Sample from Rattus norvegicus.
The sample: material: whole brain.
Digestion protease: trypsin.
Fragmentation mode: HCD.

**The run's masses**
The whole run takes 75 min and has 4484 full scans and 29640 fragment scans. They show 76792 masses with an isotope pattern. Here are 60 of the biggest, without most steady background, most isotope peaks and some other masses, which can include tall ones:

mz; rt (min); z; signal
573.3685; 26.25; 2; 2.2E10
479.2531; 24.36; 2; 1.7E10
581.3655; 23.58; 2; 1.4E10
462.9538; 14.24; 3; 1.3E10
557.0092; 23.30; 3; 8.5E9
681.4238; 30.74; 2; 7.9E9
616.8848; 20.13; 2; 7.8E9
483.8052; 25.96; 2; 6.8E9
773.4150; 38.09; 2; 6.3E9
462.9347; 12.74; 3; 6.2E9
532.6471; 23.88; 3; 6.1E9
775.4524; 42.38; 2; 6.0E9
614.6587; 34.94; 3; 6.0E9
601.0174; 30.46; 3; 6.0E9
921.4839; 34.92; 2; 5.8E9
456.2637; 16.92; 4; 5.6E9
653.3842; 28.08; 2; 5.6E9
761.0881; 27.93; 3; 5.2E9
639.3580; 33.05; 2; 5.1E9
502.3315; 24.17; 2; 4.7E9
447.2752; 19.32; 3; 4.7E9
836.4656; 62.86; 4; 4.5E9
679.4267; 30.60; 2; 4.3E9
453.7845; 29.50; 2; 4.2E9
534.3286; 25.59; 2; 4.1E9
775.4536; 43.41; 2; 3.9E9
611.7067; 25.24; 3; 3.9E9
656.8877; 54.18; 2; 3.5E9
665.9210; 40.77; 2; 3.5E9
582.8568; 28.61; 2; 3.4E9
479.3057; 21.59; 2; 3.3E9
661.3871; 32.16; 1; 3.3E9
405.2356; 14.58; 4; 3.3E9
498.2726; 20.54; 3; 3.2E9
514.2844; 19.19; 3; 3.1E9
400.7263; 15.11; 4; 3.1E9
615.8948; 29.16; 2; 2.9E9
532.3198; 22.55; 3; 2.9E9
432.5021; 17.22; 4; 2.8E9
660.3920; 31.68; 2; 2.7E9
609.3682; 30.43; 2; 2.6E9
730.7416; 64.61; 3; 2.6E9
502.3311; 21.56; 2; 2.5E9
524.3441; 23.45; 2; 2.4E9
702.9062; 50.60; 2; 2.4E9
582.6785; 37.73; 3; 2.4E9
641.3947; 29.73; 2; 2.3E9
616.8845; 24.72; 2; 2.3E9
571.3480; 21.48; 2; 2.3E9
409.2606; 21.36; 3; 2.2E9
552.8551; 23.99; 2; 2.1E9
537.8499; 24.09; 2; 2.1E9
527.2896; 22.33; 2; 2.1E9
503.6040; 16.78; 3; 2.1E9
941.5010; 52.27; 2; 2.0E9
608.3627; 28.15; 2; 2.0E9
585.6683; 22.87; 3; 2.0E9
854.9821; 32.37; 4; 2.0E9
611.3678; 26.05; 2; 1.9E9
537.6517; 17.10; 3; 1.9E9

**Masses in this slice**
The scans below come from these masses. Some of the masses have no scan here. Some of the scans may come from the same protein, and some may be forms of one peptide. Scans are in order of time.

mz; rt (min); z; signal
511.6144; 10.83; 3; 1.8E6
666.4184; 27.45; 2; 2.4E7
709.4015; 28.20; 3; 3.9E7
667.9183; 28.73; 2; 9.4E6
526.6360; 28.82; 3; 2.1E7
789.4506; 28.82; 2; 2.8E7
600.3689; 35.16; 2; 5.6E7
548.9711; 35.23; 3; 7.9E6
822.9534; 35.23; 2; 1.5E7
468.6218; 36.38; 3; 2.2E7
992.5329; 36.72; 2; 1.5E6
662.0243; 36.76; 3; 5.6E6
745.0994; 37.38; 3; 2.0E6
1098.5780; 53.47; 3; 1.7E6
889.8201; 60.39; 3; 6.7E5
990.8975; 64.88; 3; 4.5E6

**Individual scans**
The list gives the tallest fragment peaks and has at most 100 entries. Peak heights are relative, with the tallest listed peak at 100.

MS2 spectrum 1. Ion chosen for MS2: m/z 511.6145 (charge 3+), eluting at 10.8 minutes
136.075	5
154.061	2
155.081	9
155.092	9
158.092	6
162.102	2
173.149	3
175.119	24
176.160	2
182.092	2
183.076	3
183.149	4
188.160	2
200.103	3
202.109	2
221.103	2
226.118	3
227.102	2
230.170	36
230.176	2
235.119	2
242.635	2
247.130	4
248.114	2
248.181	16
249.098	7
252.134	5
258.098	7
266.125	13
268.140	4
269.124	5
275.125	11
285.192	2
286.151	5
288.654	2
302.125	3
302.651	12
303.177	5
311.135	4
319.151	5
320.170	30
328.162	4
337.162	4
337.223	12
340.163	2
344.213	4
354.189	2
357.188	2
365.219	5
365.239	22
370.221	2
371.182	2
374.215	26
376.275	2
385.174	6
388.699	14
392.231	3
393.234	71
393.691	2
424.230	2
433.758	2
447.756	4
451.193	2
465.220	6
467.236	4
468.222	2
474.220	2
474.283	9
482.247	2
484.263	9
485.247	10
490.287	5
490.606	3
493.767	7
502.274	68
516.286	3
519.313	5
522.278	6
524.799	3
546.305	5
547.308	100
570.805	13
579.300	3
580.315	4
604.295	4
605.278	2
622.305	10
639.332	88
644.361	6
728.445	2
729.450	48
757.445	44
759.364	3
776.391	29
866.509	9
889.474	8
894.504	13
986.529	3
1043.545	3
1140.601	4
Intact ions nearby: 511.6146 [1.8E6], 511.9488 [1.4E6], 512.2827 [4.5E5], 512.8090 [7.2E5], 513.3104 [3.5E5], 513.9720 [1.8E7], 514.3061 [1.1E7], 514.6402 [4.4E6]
Assignments: immonium Y (136.075); int(PG) (155.081); y1-NH3 (158.092); y1 (175.119); int(QA) (200.103); whole tag (230.170); int(HH-CO) (247.130); int(PGP) (252.134); int(HQ) (266.125); int(HH) (275.125); y2-NH3 (286.151); y2 (303.177); y5++ (320.170); int(QAQ) (328.162); int(HQA) (337.162); y3-NH3 (357.188); int(PGPL) (365.219); a1 (365.239); y3 (374.215); y6++ (388.699); b1 (393.234); b6++ (447.756); int(HQAQ) (465.220); int(HHQA) (474.220); y4-H2O (484.263); y4-NH3 (485.247); b2 (490.287); y8++ (493.767); y4 (502.274); b7++ (516.286); a3 (519.313); y9++ (522.278); b3 (547.308); y10++ (570.805); b8++ (580.315); y5-NH3 (622.305); y5 (639.332); b4 (644.361); a5 (729.450); b5 (757.445); y6-NH3 (759.364); y6 (776.391); a6 (866.509); y7 (889.474); b6 (894.504); y8 (986.529); y9 (1043.545); y10 (1140.601)
Top hit: (tmt)-YPGPLHHQAQR (very strong)

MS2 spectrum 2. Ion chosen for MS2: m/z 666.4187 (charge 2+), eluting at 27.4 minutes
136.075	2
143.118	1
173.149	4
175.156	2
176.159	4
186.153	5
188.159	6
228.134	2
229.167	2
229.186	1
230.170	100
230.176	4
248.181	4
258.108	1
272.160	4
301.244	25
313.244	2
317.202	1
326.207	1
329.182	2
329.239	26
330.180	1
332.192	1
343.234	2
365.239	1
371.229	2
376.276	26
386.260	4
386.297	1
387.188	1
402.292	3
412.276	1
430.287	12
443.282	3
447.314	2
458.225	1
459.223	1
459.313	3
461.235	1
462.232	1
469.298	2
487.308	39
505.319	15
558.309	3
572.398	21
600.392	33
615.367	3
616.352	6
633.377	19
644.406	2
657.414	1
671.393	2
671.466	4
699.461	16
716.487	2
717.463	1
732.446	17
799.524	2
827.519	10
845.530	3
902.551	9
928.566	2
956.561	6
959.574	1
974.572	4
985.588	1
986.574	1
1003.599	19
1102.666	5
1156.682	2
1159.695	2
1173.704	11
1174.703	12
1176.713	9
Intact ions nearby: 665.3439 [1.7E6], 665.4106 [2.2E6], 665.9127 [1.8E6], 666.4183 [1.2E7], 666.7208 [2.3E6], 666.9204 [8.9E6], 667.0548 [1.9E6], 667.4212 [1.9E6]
Assignments: int(VQ) (228.134); whole tag (230.170); int(QE) (258.108); int(TGI) (272.160); a1 (301.244); b1 (329.239); int(TGIV) (371.229); y1 (376.276); a2 (402.292); b2-H2O (412.276); b2 (430.287); a3 (459.313); b3-H2O (469.298); b3 (487.308); y2 (505.319); a4 (572.398); b4 (600.392); y3-H2O (615.367); y3-NH3 (616.352); y3 (633.377); prec-H2O++ (657.414); a5 (671.466); b5 (699.461); y4 (732.446); a6 (799.524); b6 (827.519); y5 (845.530); y6 (902.551); a7 (928.566); b7 (956.561); y7-H2O (985.588); y7-NH3 (986.574); y7 (1003.599)
Top hit: (tmt)-VTGIVQEK(tmt) (very strong)

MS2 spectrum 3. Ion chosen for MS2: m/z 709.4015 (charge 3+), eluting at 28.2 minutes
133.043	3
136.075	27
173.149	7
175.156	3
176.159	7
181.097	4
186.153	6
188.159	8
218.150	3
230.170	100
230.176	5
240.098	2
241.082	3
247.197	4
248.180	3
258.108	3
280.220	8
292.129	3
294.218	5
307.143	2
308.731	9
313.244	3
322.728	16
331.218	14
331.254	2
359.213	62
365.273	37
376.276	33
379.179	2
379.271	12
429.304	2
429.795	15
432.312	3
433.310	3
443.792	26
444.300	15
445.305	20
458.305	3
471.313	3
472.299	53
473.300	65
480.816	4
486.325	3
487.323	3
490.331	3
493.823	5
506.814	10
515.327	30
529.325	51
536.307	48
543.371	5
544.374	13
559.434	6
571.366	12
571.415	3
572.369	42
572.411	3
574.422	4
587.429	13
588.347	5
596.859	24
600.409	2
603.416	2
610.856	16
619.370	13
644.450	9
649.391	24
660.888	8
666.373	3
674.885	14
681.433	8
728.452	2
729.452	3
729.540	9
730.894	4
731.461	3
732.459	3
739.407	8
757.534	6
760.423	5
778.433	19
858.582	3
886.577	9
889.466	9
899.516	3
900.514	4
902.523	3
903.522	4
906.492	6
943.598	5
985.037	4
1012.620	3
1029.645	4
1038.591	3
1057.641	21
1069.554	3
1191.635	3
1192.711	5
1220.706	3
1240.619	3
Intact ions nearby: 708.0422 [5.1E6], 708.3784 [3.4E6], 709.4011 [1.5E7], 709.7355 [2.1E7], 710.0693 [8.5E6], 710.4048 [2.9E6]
Assignments: immonium C(cam) (133.043); immonium Y (136.075); whole tag (230.170); int(QE-H2O) (240.098); int(QE) (258.108); int(YQ) (292.129); b1++ (294.218); b2++ (322.728); y1 (376.276); b3++ (379.271); b4++ (443.792); b5++ (472.299); b6++ (529.325); y2 (536.307); a1 (559.434); b1 (587.429); b7++ (610.856); b2 (644.450); y3 (649.391); b8-NH3++ (666.373); b8++ (674.885); a3 (729.540); b9-NH3++ (730.894); b9++ (739.407); b3 (757.534); y4-H2O (760.423); y4 (778.433); a4 (858.582); b4 (886.577); y5-NH3 (889.466); y5 (906.492); b5 (943.598); a6 (1029.645); b6 (1057.641); y6 (1069.554); a7 (1192.711); b7 (1220.706); y8 (1240.619)
Top hit: (tmt)-K(tmt)GIEGNYQELC(cam)K(tmt) (very strong)

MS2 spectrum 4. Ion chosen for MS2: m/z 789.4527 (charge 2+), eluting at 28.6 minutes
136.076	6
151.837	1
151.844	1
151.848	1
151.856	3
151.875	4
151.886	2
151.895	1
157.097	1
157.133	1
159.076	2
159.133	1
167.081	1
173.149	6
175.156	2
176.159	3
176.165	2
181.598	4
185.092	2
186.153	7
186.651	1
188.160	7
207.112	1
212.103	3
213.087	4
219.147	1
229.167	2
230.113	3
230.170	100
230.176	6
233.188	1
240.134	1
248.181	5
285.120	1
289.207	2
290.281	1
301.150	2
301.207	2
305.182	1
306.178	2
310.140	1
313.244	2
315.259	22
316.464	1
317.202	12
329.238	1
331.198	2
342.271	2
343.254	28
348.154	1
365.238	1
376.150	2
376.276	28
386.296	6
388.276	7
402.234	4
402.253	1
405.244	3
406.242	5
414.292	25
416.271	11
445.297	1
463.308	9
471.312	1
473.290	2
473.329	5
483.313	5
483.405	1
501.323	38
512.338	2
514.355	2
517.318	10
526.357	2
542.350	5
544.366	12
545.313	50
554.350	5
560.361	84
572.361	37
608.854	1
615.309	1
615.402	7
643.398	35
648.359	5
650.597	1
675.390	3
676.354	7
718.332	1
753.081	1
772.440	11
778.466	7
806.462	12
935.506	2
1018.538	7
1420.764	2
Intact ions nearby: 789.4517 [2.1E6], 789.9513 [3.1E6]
Assignments: immonium Y (136.076); int(PS-CO) (157.097); int(AS) (159.076); int(PS-H2O) (167.081); int(PS) (185.092); int(ASA-H2O) (212.103); int(PD) (213.087); int(ASA) (230.113); whole tag (230.170); int(ASAA) (301.150); int(PDP) (310.140); a1 (315.259); b1 (343.254); int(YPD) (376.150); y1 (376.276); a2 (386.296); b2 (414.292); y2-H2O (445.297); y2 (463.308); a3 (473.329); b3-H2O (483.313); b3 (501.323); y3-H2O (542.350); a4 (544.366); b4-H2O (554.350); y3 (560.361); b4 (572.361); a5 (615.402); b5 (643.398); y4 (675.390); y5 (772.440); a6 (778.466); b6 (806.462); y6 (935.506); b8 (1018.538)
Top hit: (tmt)-LASAAYPDPSK(tmt) (very strong)

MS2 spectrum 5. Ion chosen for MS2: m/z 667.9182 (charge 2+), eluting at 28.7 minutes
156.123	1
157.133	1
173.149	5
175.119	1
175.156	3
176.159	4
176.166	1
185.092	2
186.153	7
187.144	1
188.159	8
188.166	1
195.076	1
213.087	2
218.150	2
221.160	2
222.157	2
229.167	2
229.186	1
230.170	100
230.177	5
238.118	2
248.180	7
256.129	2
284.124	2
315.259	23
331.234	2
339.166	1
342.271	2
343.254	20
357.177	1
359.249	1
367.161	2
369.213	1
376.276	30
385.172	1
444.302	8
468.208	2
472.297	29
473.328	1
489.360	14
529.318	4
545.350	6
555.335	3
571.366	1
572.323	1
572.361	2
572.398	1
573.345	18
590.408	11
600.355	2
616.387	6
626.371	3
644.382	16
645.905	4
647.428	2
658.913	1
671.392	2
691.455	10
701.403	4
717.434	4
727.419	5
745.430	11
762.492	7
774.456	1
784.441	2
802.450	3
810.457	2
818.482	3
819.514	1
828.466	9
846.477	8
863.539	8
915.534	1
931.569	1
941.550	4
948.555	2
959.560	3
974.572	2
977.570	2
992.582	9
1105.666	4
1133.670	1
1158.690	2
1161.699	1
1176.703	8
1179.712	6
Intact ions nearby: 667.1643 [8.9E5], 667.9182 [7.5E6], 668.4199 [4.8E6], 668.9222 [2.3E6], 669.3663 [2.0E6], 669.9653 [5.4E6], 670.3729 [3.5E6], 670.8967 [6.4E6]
Assignments: whole tag (230.170); a1 (315.259); b1 (343.254); y1-NH3 (359.249); y1 (376.276); a2 (444.302); b2 (472.297); y2 (489.360); a3 (545.350); b3-H2O (555.335); y3-H2O (572.398); b3 (573.345); y3 (590.408); a4 (616.387); b4-H2O (626.371); b4 (644.382); prec-H2O++ (658.913); y4 (691.455); a5 (717.434); b5-H2O (727.419); b5 (745.430); y5 (762.492); a6 (818.482); b6-H2O (828.466); b6 (846.477); y6 (863.539); a7 (931.569); b7-H2O (941.550); b7 (959.560); y7-H2O (974.572); y7 (992.582)
Top hit: (tmt)-IETATTLK(tmt) (very strong)

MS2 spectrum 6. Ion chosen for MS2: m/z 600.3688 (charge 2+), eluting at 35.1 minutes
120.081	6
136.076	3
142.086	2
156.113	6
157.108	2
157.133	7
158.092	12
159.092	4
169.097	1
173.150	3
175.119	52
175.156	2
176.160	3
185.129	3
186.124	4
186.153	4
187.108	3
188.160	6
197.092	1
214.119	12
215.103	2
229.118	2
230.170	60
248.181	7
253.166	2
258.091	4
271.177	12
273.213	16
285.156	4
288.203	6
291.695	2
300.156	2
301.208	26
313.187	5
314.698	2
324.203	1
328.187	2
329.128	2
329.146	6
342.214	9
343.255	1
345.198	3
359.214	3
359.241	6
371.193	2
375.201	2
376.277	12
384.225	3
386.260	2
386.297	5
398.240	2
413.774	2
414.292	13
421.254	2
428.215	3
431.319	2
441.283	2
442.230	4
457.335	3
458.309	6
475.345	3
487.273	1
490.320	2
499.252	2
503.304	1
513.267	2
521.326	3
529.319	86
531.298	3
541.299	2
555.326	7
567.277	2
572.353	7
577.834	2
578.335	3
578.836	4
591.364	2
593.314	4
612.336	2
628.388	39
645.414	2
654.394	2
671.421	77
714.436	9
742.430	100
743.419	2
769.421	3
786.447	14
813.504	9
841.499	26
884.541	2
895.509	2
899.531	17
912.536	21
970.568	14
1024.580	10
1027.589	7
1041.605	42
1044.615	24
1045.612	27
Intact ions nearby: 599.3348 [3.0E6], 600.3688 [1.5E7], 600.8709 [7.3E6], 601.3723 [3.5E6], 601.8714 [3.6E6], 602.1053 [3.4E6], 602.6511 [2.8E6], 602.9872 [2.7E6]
Assignments: y1-H2O (157.108); int(AL-CO) (157.133); y1-NH3 (158.092); y1 (175.119); int(AL) (185.129); int(VN-CO) (186.124); int(DV-CO) (187.108); int(VN) (214.119); int(DV) (215.103); int(LD) (229.118); whole tag (230.170); y2-NH3 (271.177); a1 (273.213); int(NVA) (285.156); y2 (288.203); b1 (301.208); int(VNV) (313.187); int(LDV) (328.187); int(DVN) (329.146); y3-NH3 (342.214); y3 (359.241); int(VNVA) (384.225); a2 (386.297); int(NVAL) (398.240); b2 (414.292); int(DVNV) (428.215); y4-NH3 (441.283); int(LDVN) (442.230); y4 (458.309); b3 (529.319); y5-NH3 (555.326); y5 (572.353); prec-H2O++ (591.364); b4 (628.388); y6-NH3 (654.394); y6 (671.421); a5 (714.436); b5 (742.430); y7-NH3 (769.421); y7 (786.447); a6 (813.504); b6 (841.499); a7 (884.541); b7-NH3 (895.509); y8 (899.531); b7 (912.536)
Top hit: (tmt)-ALDVNVALR (very strong)

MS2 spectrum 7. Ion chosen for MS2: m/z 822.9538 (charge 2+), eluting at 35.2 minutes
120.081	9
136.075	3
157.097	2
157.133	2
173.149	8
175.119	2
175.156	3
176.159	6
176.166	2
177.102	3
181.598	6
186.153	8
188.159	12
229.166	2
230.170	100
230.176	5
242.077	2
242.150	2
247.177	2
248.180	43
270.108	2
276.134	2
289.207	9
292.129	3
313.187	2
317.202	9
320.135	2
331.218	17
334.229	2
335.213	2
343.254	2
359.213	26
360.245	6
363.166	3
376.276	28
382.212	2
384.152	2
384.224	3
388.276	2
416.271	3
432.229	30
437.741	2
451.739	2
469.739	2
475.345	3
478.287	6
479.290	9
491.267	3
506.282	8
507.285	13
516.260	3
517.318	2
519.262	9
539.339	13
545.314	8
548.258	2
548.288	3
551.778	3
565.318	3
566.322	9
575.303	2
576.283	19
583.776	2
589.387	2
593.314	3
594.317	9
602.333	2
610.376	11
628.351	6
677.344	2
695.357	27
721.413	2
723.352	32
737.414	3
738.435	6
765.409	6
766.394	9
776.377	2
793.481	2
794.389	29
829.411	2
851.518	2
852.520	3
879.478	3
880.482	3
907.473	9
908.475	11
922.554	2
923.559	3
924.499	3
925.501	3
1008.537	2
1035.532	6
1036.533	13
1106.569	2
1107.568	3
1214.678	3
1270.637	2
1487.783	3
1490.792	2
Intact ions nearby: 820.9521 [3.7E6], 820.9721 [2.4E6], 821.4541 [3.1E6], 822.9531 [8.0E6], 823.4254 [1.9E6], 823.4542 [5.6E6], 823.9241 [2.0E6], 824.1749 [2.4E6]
Assignments: immonium F (120.081); immonium Y (136.075); whole tag (230.170); int(GFA) (276.134); a1 (289.207); int(SGF) (292.129); int(AIQ) (313.187); b1 (317.202); int(QAY) (363.166); y1 (376.276); int(AIQA) (384.224); b2 (432.229); a3 (491.267); b3 (519.262); y2 (539.339); a4 (548.288); b4 (576.283); y3 (610.376); a5 (695.357); y4-NH3 (721.413); b5 (723.352); y4 (738.435); a6 (766.394); b6-H2O (776.377); b6 (794.389); y5 (851.518); a7 (879.478); a7 iso1 (880.482); b7 (907.473); y6 (922.554); b8 (1035.532); b9 (1106.569); b9 iso1 (1107.568)
Top hit: (tmt)-SDSGFAIQAYK(tmt) (very strong)

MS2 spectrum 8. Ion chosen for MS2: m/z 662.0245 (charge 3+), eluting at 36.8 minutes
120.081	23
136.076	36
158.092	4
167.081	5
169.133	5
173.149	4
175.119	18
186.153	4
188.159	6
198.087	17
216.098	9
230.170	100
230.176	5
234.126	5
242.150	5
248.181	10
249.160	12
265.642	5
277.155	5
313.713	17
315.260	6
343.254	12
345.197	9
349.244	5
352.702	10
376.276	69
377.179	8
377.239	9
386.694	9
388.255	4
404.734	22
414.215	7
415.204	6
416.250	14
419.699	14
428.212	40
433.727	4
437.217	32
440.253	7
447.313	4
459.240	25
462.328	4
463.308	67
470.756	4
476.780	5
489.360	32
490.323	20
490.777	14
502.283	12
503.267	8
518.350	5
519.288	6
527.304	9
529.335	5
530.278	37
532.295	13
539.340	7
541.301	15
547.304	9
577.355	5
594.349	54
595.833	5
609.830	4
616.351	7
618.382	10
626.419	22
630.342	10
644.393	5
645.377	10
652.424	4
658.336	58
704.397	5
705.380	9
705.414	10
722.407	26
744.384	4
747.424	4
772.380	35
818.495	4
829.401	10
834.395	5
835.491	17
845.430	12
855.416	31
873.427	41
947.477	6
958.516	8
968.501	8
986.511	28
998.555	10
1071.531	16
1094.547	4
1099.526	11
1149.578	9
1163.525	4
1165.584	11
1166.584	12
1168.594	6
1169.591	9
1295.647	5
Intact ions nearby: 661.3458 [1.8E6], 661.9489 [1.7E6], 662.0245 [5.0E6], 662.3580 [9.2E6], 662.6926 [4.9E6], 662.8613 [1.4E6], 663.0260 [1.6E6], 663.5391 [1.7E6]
Assignments: immonium Y (136.076); int(NT-H2O) (198.087); int(NT) (216.098); whole tag (230.170); int(LQ) (242.150); int(LY-CO) (249.160); int(LY) (277.155); b1 (345.197); y4-H2O++ (352.702); y1 (376.276); b2 (459.240); y2 (463.308); y6-H2O++ (490.777); a3 (502.283); b3 (530.278); y3 (594.349); a4 (630.342); b4 (658.336); y4-H2O (704.397); y4-NH3 (705.380); y4 (722.407); a5 (744.384); b5 (772.380); y5 (835.491); a6 (845.430); b6-H2O (855.416); b6 (873.427); a7 (958.516); b7-H2O (968.501); b7 (986.511); y6 (998.555); b8 (1149.578)
Top hit: (tmt)-DNAQNTLYLQMSK(tmt) (very strong)

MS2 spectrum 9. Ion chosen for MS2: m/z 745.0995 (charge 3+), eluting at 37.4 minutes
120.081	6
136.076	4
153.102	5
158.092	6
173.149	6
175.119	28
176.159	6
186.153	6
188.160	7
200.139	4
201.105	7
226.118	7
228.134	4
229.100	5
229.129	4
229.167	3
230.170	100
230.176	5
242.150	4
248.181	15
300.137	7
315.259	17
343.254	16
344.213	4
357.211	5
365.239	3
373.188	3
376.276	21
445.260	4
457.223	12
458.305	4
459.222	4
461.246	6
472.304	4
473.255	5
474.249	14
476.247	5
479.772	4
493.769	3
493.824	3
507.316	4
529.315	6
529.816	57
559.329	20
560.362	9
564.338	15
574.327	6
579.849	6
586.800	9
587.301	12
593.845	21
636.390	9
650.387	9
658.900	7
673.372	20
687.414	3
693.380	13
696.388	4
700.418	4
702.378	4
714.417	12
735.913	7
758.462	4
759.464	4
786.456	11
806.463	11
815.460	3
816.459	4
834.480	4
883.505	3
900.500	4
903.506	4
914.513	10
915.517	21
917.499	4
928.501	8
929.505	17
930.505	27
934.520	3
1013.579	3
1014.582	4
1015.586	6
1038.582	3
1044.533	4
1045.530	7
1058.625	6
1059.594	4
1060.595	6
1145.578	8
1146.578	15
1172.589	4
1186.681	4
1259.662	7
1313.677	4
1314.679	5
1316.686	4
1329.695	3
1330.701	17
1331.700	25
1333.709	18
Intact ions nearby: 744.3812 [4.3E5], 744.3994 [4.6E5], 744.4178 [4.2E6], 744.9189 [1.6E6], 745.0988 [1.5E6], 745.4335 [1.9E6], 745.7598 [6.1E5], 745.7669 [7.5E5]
Assignments: whole tag (230.170); b1 (344.213); y1 (376.276); a2 (445.260); b4++ (472.304); b2 (473.255); y2 (507.316); b5++ (529.816); y3 (564.338); b6++ (593.845); b7++ (650.387); y4 (693.380); b8++ (714.417); y5 (806.463); y6-NH3 (917.499); b12++ (929.505); y6 (934.520); b5 (1058.625); b6 (1186.681)
Top hit: (tmt)-NEK(tmt)LDQLQLEGMK(tmt) (very strong)
Likely also present: (tmt)-LTDNIQVPMAR/2 at m/z 743.92, with y1 (175.119); y4 (474.249); b3 (559.329); b4 (673.372); b5 (786.456); b6 (914.513); y8 (928.501); b7 (1013.579)

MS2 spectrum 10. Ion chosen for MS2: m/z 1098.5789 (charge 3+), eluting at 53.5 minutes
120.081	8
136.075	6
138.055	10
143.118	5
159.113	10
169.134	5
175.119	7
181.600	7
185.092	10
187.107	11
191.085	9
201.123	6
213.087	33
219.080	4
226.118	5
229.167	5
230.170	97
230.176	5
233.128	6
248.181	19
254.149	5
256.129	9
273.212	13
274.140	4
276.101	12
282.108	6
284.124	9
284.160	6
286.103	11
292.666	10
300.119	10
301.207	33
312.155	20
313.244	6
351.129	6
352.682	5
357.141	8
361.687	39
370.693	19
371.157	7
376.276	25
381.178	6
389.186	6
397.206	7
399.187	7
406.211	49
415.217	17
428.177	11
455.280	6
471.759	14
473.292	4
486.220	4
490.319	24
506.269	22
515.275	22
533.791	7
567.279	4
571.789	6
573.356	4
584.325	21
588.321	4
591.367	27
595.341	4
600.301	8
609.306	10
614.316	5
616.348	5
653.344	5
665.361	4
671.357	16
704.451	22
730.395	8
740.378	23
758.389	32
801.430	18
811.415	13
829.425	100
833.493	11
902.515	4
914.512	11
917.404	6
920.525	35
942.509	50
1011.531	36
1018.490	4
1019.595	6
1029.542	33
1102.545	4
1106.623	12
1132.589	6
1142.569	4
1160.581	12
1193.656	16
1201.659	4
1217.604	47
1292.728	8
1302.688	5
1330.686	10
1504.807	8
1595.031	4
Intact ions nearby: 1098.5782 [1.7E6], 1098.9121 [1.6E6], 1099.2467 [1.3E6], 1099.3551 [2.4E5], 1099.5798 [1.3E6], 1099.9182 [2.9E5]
Assignments: int(VS-CO) (159.113); int(SP) (185.092); int(VS) (187.107); int(SM-CO) (191.085); int(IS) (201.123); int(PD) (213.087); int(SM) (219.080); whole tag (230.170); int(SVS-H2O) (256.129); a1 (273.212); int(SVS) (274.140); int(SMG) (276.101); int(SPD-H2O) (282.108); int(PGE) (284.124); int(SPD) (300.119); b1 (301.207); int(PDV) (312.155); int(PGES) (371.157); y1 (376.276); int(ISMG) (389.186); int(SPDV) (399.187); b3 (455.280); y2-NH3 (473.292); int(PDVSS) (486.220); y2 (490.319); y3-H2O (573.356); b4 (584.325); y3 (591.367); b5-H2O (653.344); b5 (671.357); y4 (704.451); a6 (730.395); b6-H2O (740.378); b6 (758.389); a7 (801.430); b7-H2O (811.415); b7 (829.425); y5 (833.493); y6-H2O (902.515); a8 (914.512); y6 (920.525); b8 (942.509); b9-H2O (1011.531); y7 (1019.595); b9 (1029.542); y8 (1106.623); a10 (1132.589); b10-H2O (1142.569); b10 (1160.581); y9 (1193.656); b11 (1217.604); y10 (1292.728); a12 (1302.688); b12 (1330.686); y12 (1504.807)
Top hit: (tmt)-APGESSAISMGIVSVSSPDVSSVSELTNK(tmt) (very strong)

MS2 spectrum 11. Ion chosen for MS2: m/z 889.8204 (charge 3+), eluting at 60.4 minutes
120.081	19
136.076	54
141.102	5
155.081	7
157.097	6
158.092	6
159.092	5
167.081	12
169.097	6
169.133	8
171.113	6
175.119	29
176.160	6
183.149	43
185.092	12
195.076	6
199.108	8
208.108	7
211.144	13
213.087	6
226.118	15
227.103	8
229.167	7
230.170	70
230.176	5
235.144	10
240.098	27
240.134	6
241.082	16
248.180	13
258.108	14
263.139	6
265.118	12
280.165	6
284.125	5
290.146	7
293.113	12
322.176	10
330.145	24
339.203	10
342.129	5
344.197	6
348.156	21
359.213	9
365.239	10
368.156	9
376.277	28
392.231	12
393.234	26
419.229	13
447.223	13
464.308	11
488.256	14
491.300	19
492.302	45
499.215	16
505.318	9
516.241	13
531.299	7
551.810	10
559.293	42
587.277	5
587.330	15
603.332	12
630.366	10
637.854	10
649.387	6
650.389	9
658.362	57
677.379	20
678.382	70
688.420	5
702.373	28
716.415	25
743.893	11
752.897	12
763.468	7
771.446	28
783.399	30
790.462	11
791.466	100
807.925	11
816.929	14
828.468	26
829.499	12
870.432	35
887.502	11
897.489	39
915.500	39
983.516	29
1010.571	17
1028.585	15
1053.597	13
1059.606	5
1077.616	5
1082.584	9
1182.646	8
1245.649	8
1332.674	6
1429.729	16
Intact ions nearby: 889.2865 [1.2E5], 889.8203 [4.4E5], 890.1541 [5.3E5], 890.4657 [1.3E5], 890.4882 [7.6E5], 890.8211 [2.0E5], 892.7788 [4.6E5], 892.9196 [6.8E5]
Assignments: immonium Y (136.076); y1-NH3 (158.092); y1 (175.119); whole tag (230.170); y2 (290.146); int(PSY-H2O) (330.145); int(PED) (342.129); int(PSY) (348.156); b1 (359.213); int(PSYV) (447.223); b2 (488.256); y4-NH3 (499.215); y4 (516.241); a3 (531.299); b3 (559.293); y5 (587.277); a4 (630.366); b4 (658.362); b5 (771.446); y7 (783.399); b6 (828.468); y8 (870.432); a7 (887.502); b7-H2O (897.489); b7 (915.500); y9 (983.516); b8-H2O (1010.571); b8 (1028.585); y10 (1082.584); y11 (1245.649); y12 (1332.674); y13 (1429.729)
Top hit: (tmt)-EEAVLGSIPLPSYVISPVAPEDR (very strong)

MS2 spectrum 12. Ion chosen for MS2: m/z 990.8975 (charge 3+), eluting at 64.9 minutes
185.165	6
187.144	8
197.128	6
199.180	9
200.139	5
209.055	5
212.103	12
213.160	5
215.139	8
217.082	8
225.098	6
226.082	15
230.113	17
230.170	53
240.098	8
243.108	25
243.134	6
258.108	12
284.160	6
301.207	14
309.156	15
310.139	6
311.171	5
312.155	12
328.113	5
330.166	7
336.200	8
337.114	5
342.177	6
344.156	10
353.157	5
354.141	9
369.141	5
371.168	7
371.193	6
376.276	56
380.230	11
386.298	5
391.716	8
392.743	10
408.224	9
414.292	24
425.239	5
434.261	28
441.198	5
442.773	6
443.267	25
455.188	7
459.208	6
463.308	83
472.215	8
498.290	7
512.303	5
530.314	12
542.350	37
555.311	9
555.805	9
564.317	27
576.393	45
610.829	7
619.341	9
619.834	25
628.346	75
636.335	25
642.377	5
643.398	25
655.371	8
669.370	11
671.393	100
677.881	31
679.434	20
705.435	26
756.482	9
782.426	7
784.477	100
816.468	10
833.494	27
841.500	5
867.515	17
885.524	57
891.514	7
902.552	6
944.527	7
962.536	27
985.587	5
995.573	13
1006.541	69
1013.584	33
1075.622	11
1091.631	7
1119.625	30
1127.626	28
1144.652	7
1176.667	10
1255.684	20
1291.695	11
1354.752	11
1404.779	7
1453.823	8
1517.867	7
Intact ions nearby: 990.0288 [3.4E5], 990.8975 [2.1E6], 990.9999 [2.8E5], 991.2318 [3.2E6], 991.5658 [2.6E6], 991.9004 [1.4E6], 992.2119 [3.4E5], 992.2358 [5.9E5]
Assignments: int(VL-CO) (185.165); int(LT-CO) (187.144); int(LT-H2O) (197.128); int(TQ-H2O) (212.103); int(VL) (213.160); int(LT) (215.139); int(DT) (217.082); int(TQ) (230.113); whole tag (230.170); int(QE-H2O) (240.098); int(QN) (243.108); int(EL) (243.134); int(QE) (258.108); b1 (301.207); int(LDT-H2O) (312.155); int(LDT) (330.166); int(NQV) (342.177); int(TQN) (344.156); int(QNQ) (371.168); int(LQE) (371.193); y1 (376.276); a2 (386.298); b2 (414.292); int(DTLE) (459.208); y2 (463.308); int(TQNQ) (472.215); b3 (542.350); y3 (576.393); a4 (643.398); b4 (671.393); y4 (705.435); a5 (756.482); b5 (784.477); y5-NH3 (816.468); y5 (833.494); b6-H2O (867.515); b6 (885.524); y6-H2O (944.527); y6 (962.536); a7 (985.587); b7-H2O (995.573); b7 (1013.584); y7 (1075.622); b8 (1127.626); y8 (1176.667); b9 (1255.684); y9 (1291.695); b10 (1354.752); y10 (1404.779); b11 (1453.823); y11 (1517.867)
Top hit: (tmt)-ALQELTQNQVVLLDTLEQEISK(tmt) (very strong)

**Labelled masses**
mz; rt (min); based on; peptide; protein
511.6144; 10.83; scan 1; (tmt)-YPGPLHHQAQR; Elavl4
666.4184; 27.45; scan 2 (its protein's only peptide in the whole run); (tmt)-VTGIVQEK(tmt); Rnf123 (rests on one peptide)
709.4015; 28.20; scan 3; (tmt)-K(tmt)GIEGNYQELC(cam)K(tmt); Acsl6
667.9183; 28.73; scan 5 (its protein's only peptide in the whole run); (tmt)-IETATTLK(tmt); Importin N-terminal domain-containing protein (A0A8I6APG6) (rests on one peptide)
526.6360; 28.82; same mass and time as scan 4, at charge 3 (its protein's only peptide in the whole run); (tmt)-LASAAYPDPSK(tmt); Yars1 (rests on one peptide)
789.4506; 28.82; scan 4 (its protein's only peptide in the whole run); (tmt)-LASAAYPDPSK(tmt); Yars1 (rests on one peptide)
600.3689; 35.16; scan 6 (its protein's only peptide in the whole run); (tmt)-ALDVNVALR; Rbp1 (rests on one peptide)
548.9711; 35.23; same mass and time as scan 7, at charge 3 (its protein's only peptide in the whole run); (tmt)-SDSGFAIQAYK(tmt); P33monox (rests on one peptide)
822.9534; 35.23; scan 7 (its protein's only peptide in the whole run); (tmt)-SDSGFAIQAYK(tmt); P33monox (rests on one peptide)
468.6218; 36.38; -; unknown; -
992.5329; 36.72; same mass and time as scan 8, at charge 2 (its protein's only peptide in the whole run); (tmt)-DNAQNTLYLQMSK(tmt); Ig-like domain-containing protein (A0ABK0M4I6) (rests on one peptide)
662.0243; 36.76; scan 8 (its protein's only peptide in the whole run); (tmt)-DNAQNTLYLQMSK(tmt); Ig-like domain-containing protein (A0ABK0M4I6) (rests on one peptide)
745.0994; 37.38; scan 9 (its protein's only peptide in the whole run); (tmt)-NEK(tmt)LDQLQLEGMK(tmt); Pnpla8 (rests on one peptide)
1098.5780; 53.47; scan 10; (tmt)-APGESSAISMGIVSVSSPDVSSVSELTNK(tmt); Hectd1
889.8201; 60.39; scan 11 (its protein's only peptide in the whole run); (tmt)-EEAVLGSIPLPSYVISPVAPEDR; Plekha7 (rests on one peptide)
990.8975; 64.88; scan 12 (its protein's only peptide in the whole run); (tmt)-ALQELTQNQVVLLDTLEQEISK(tmt); Bloc1s6 (rests on one peptide)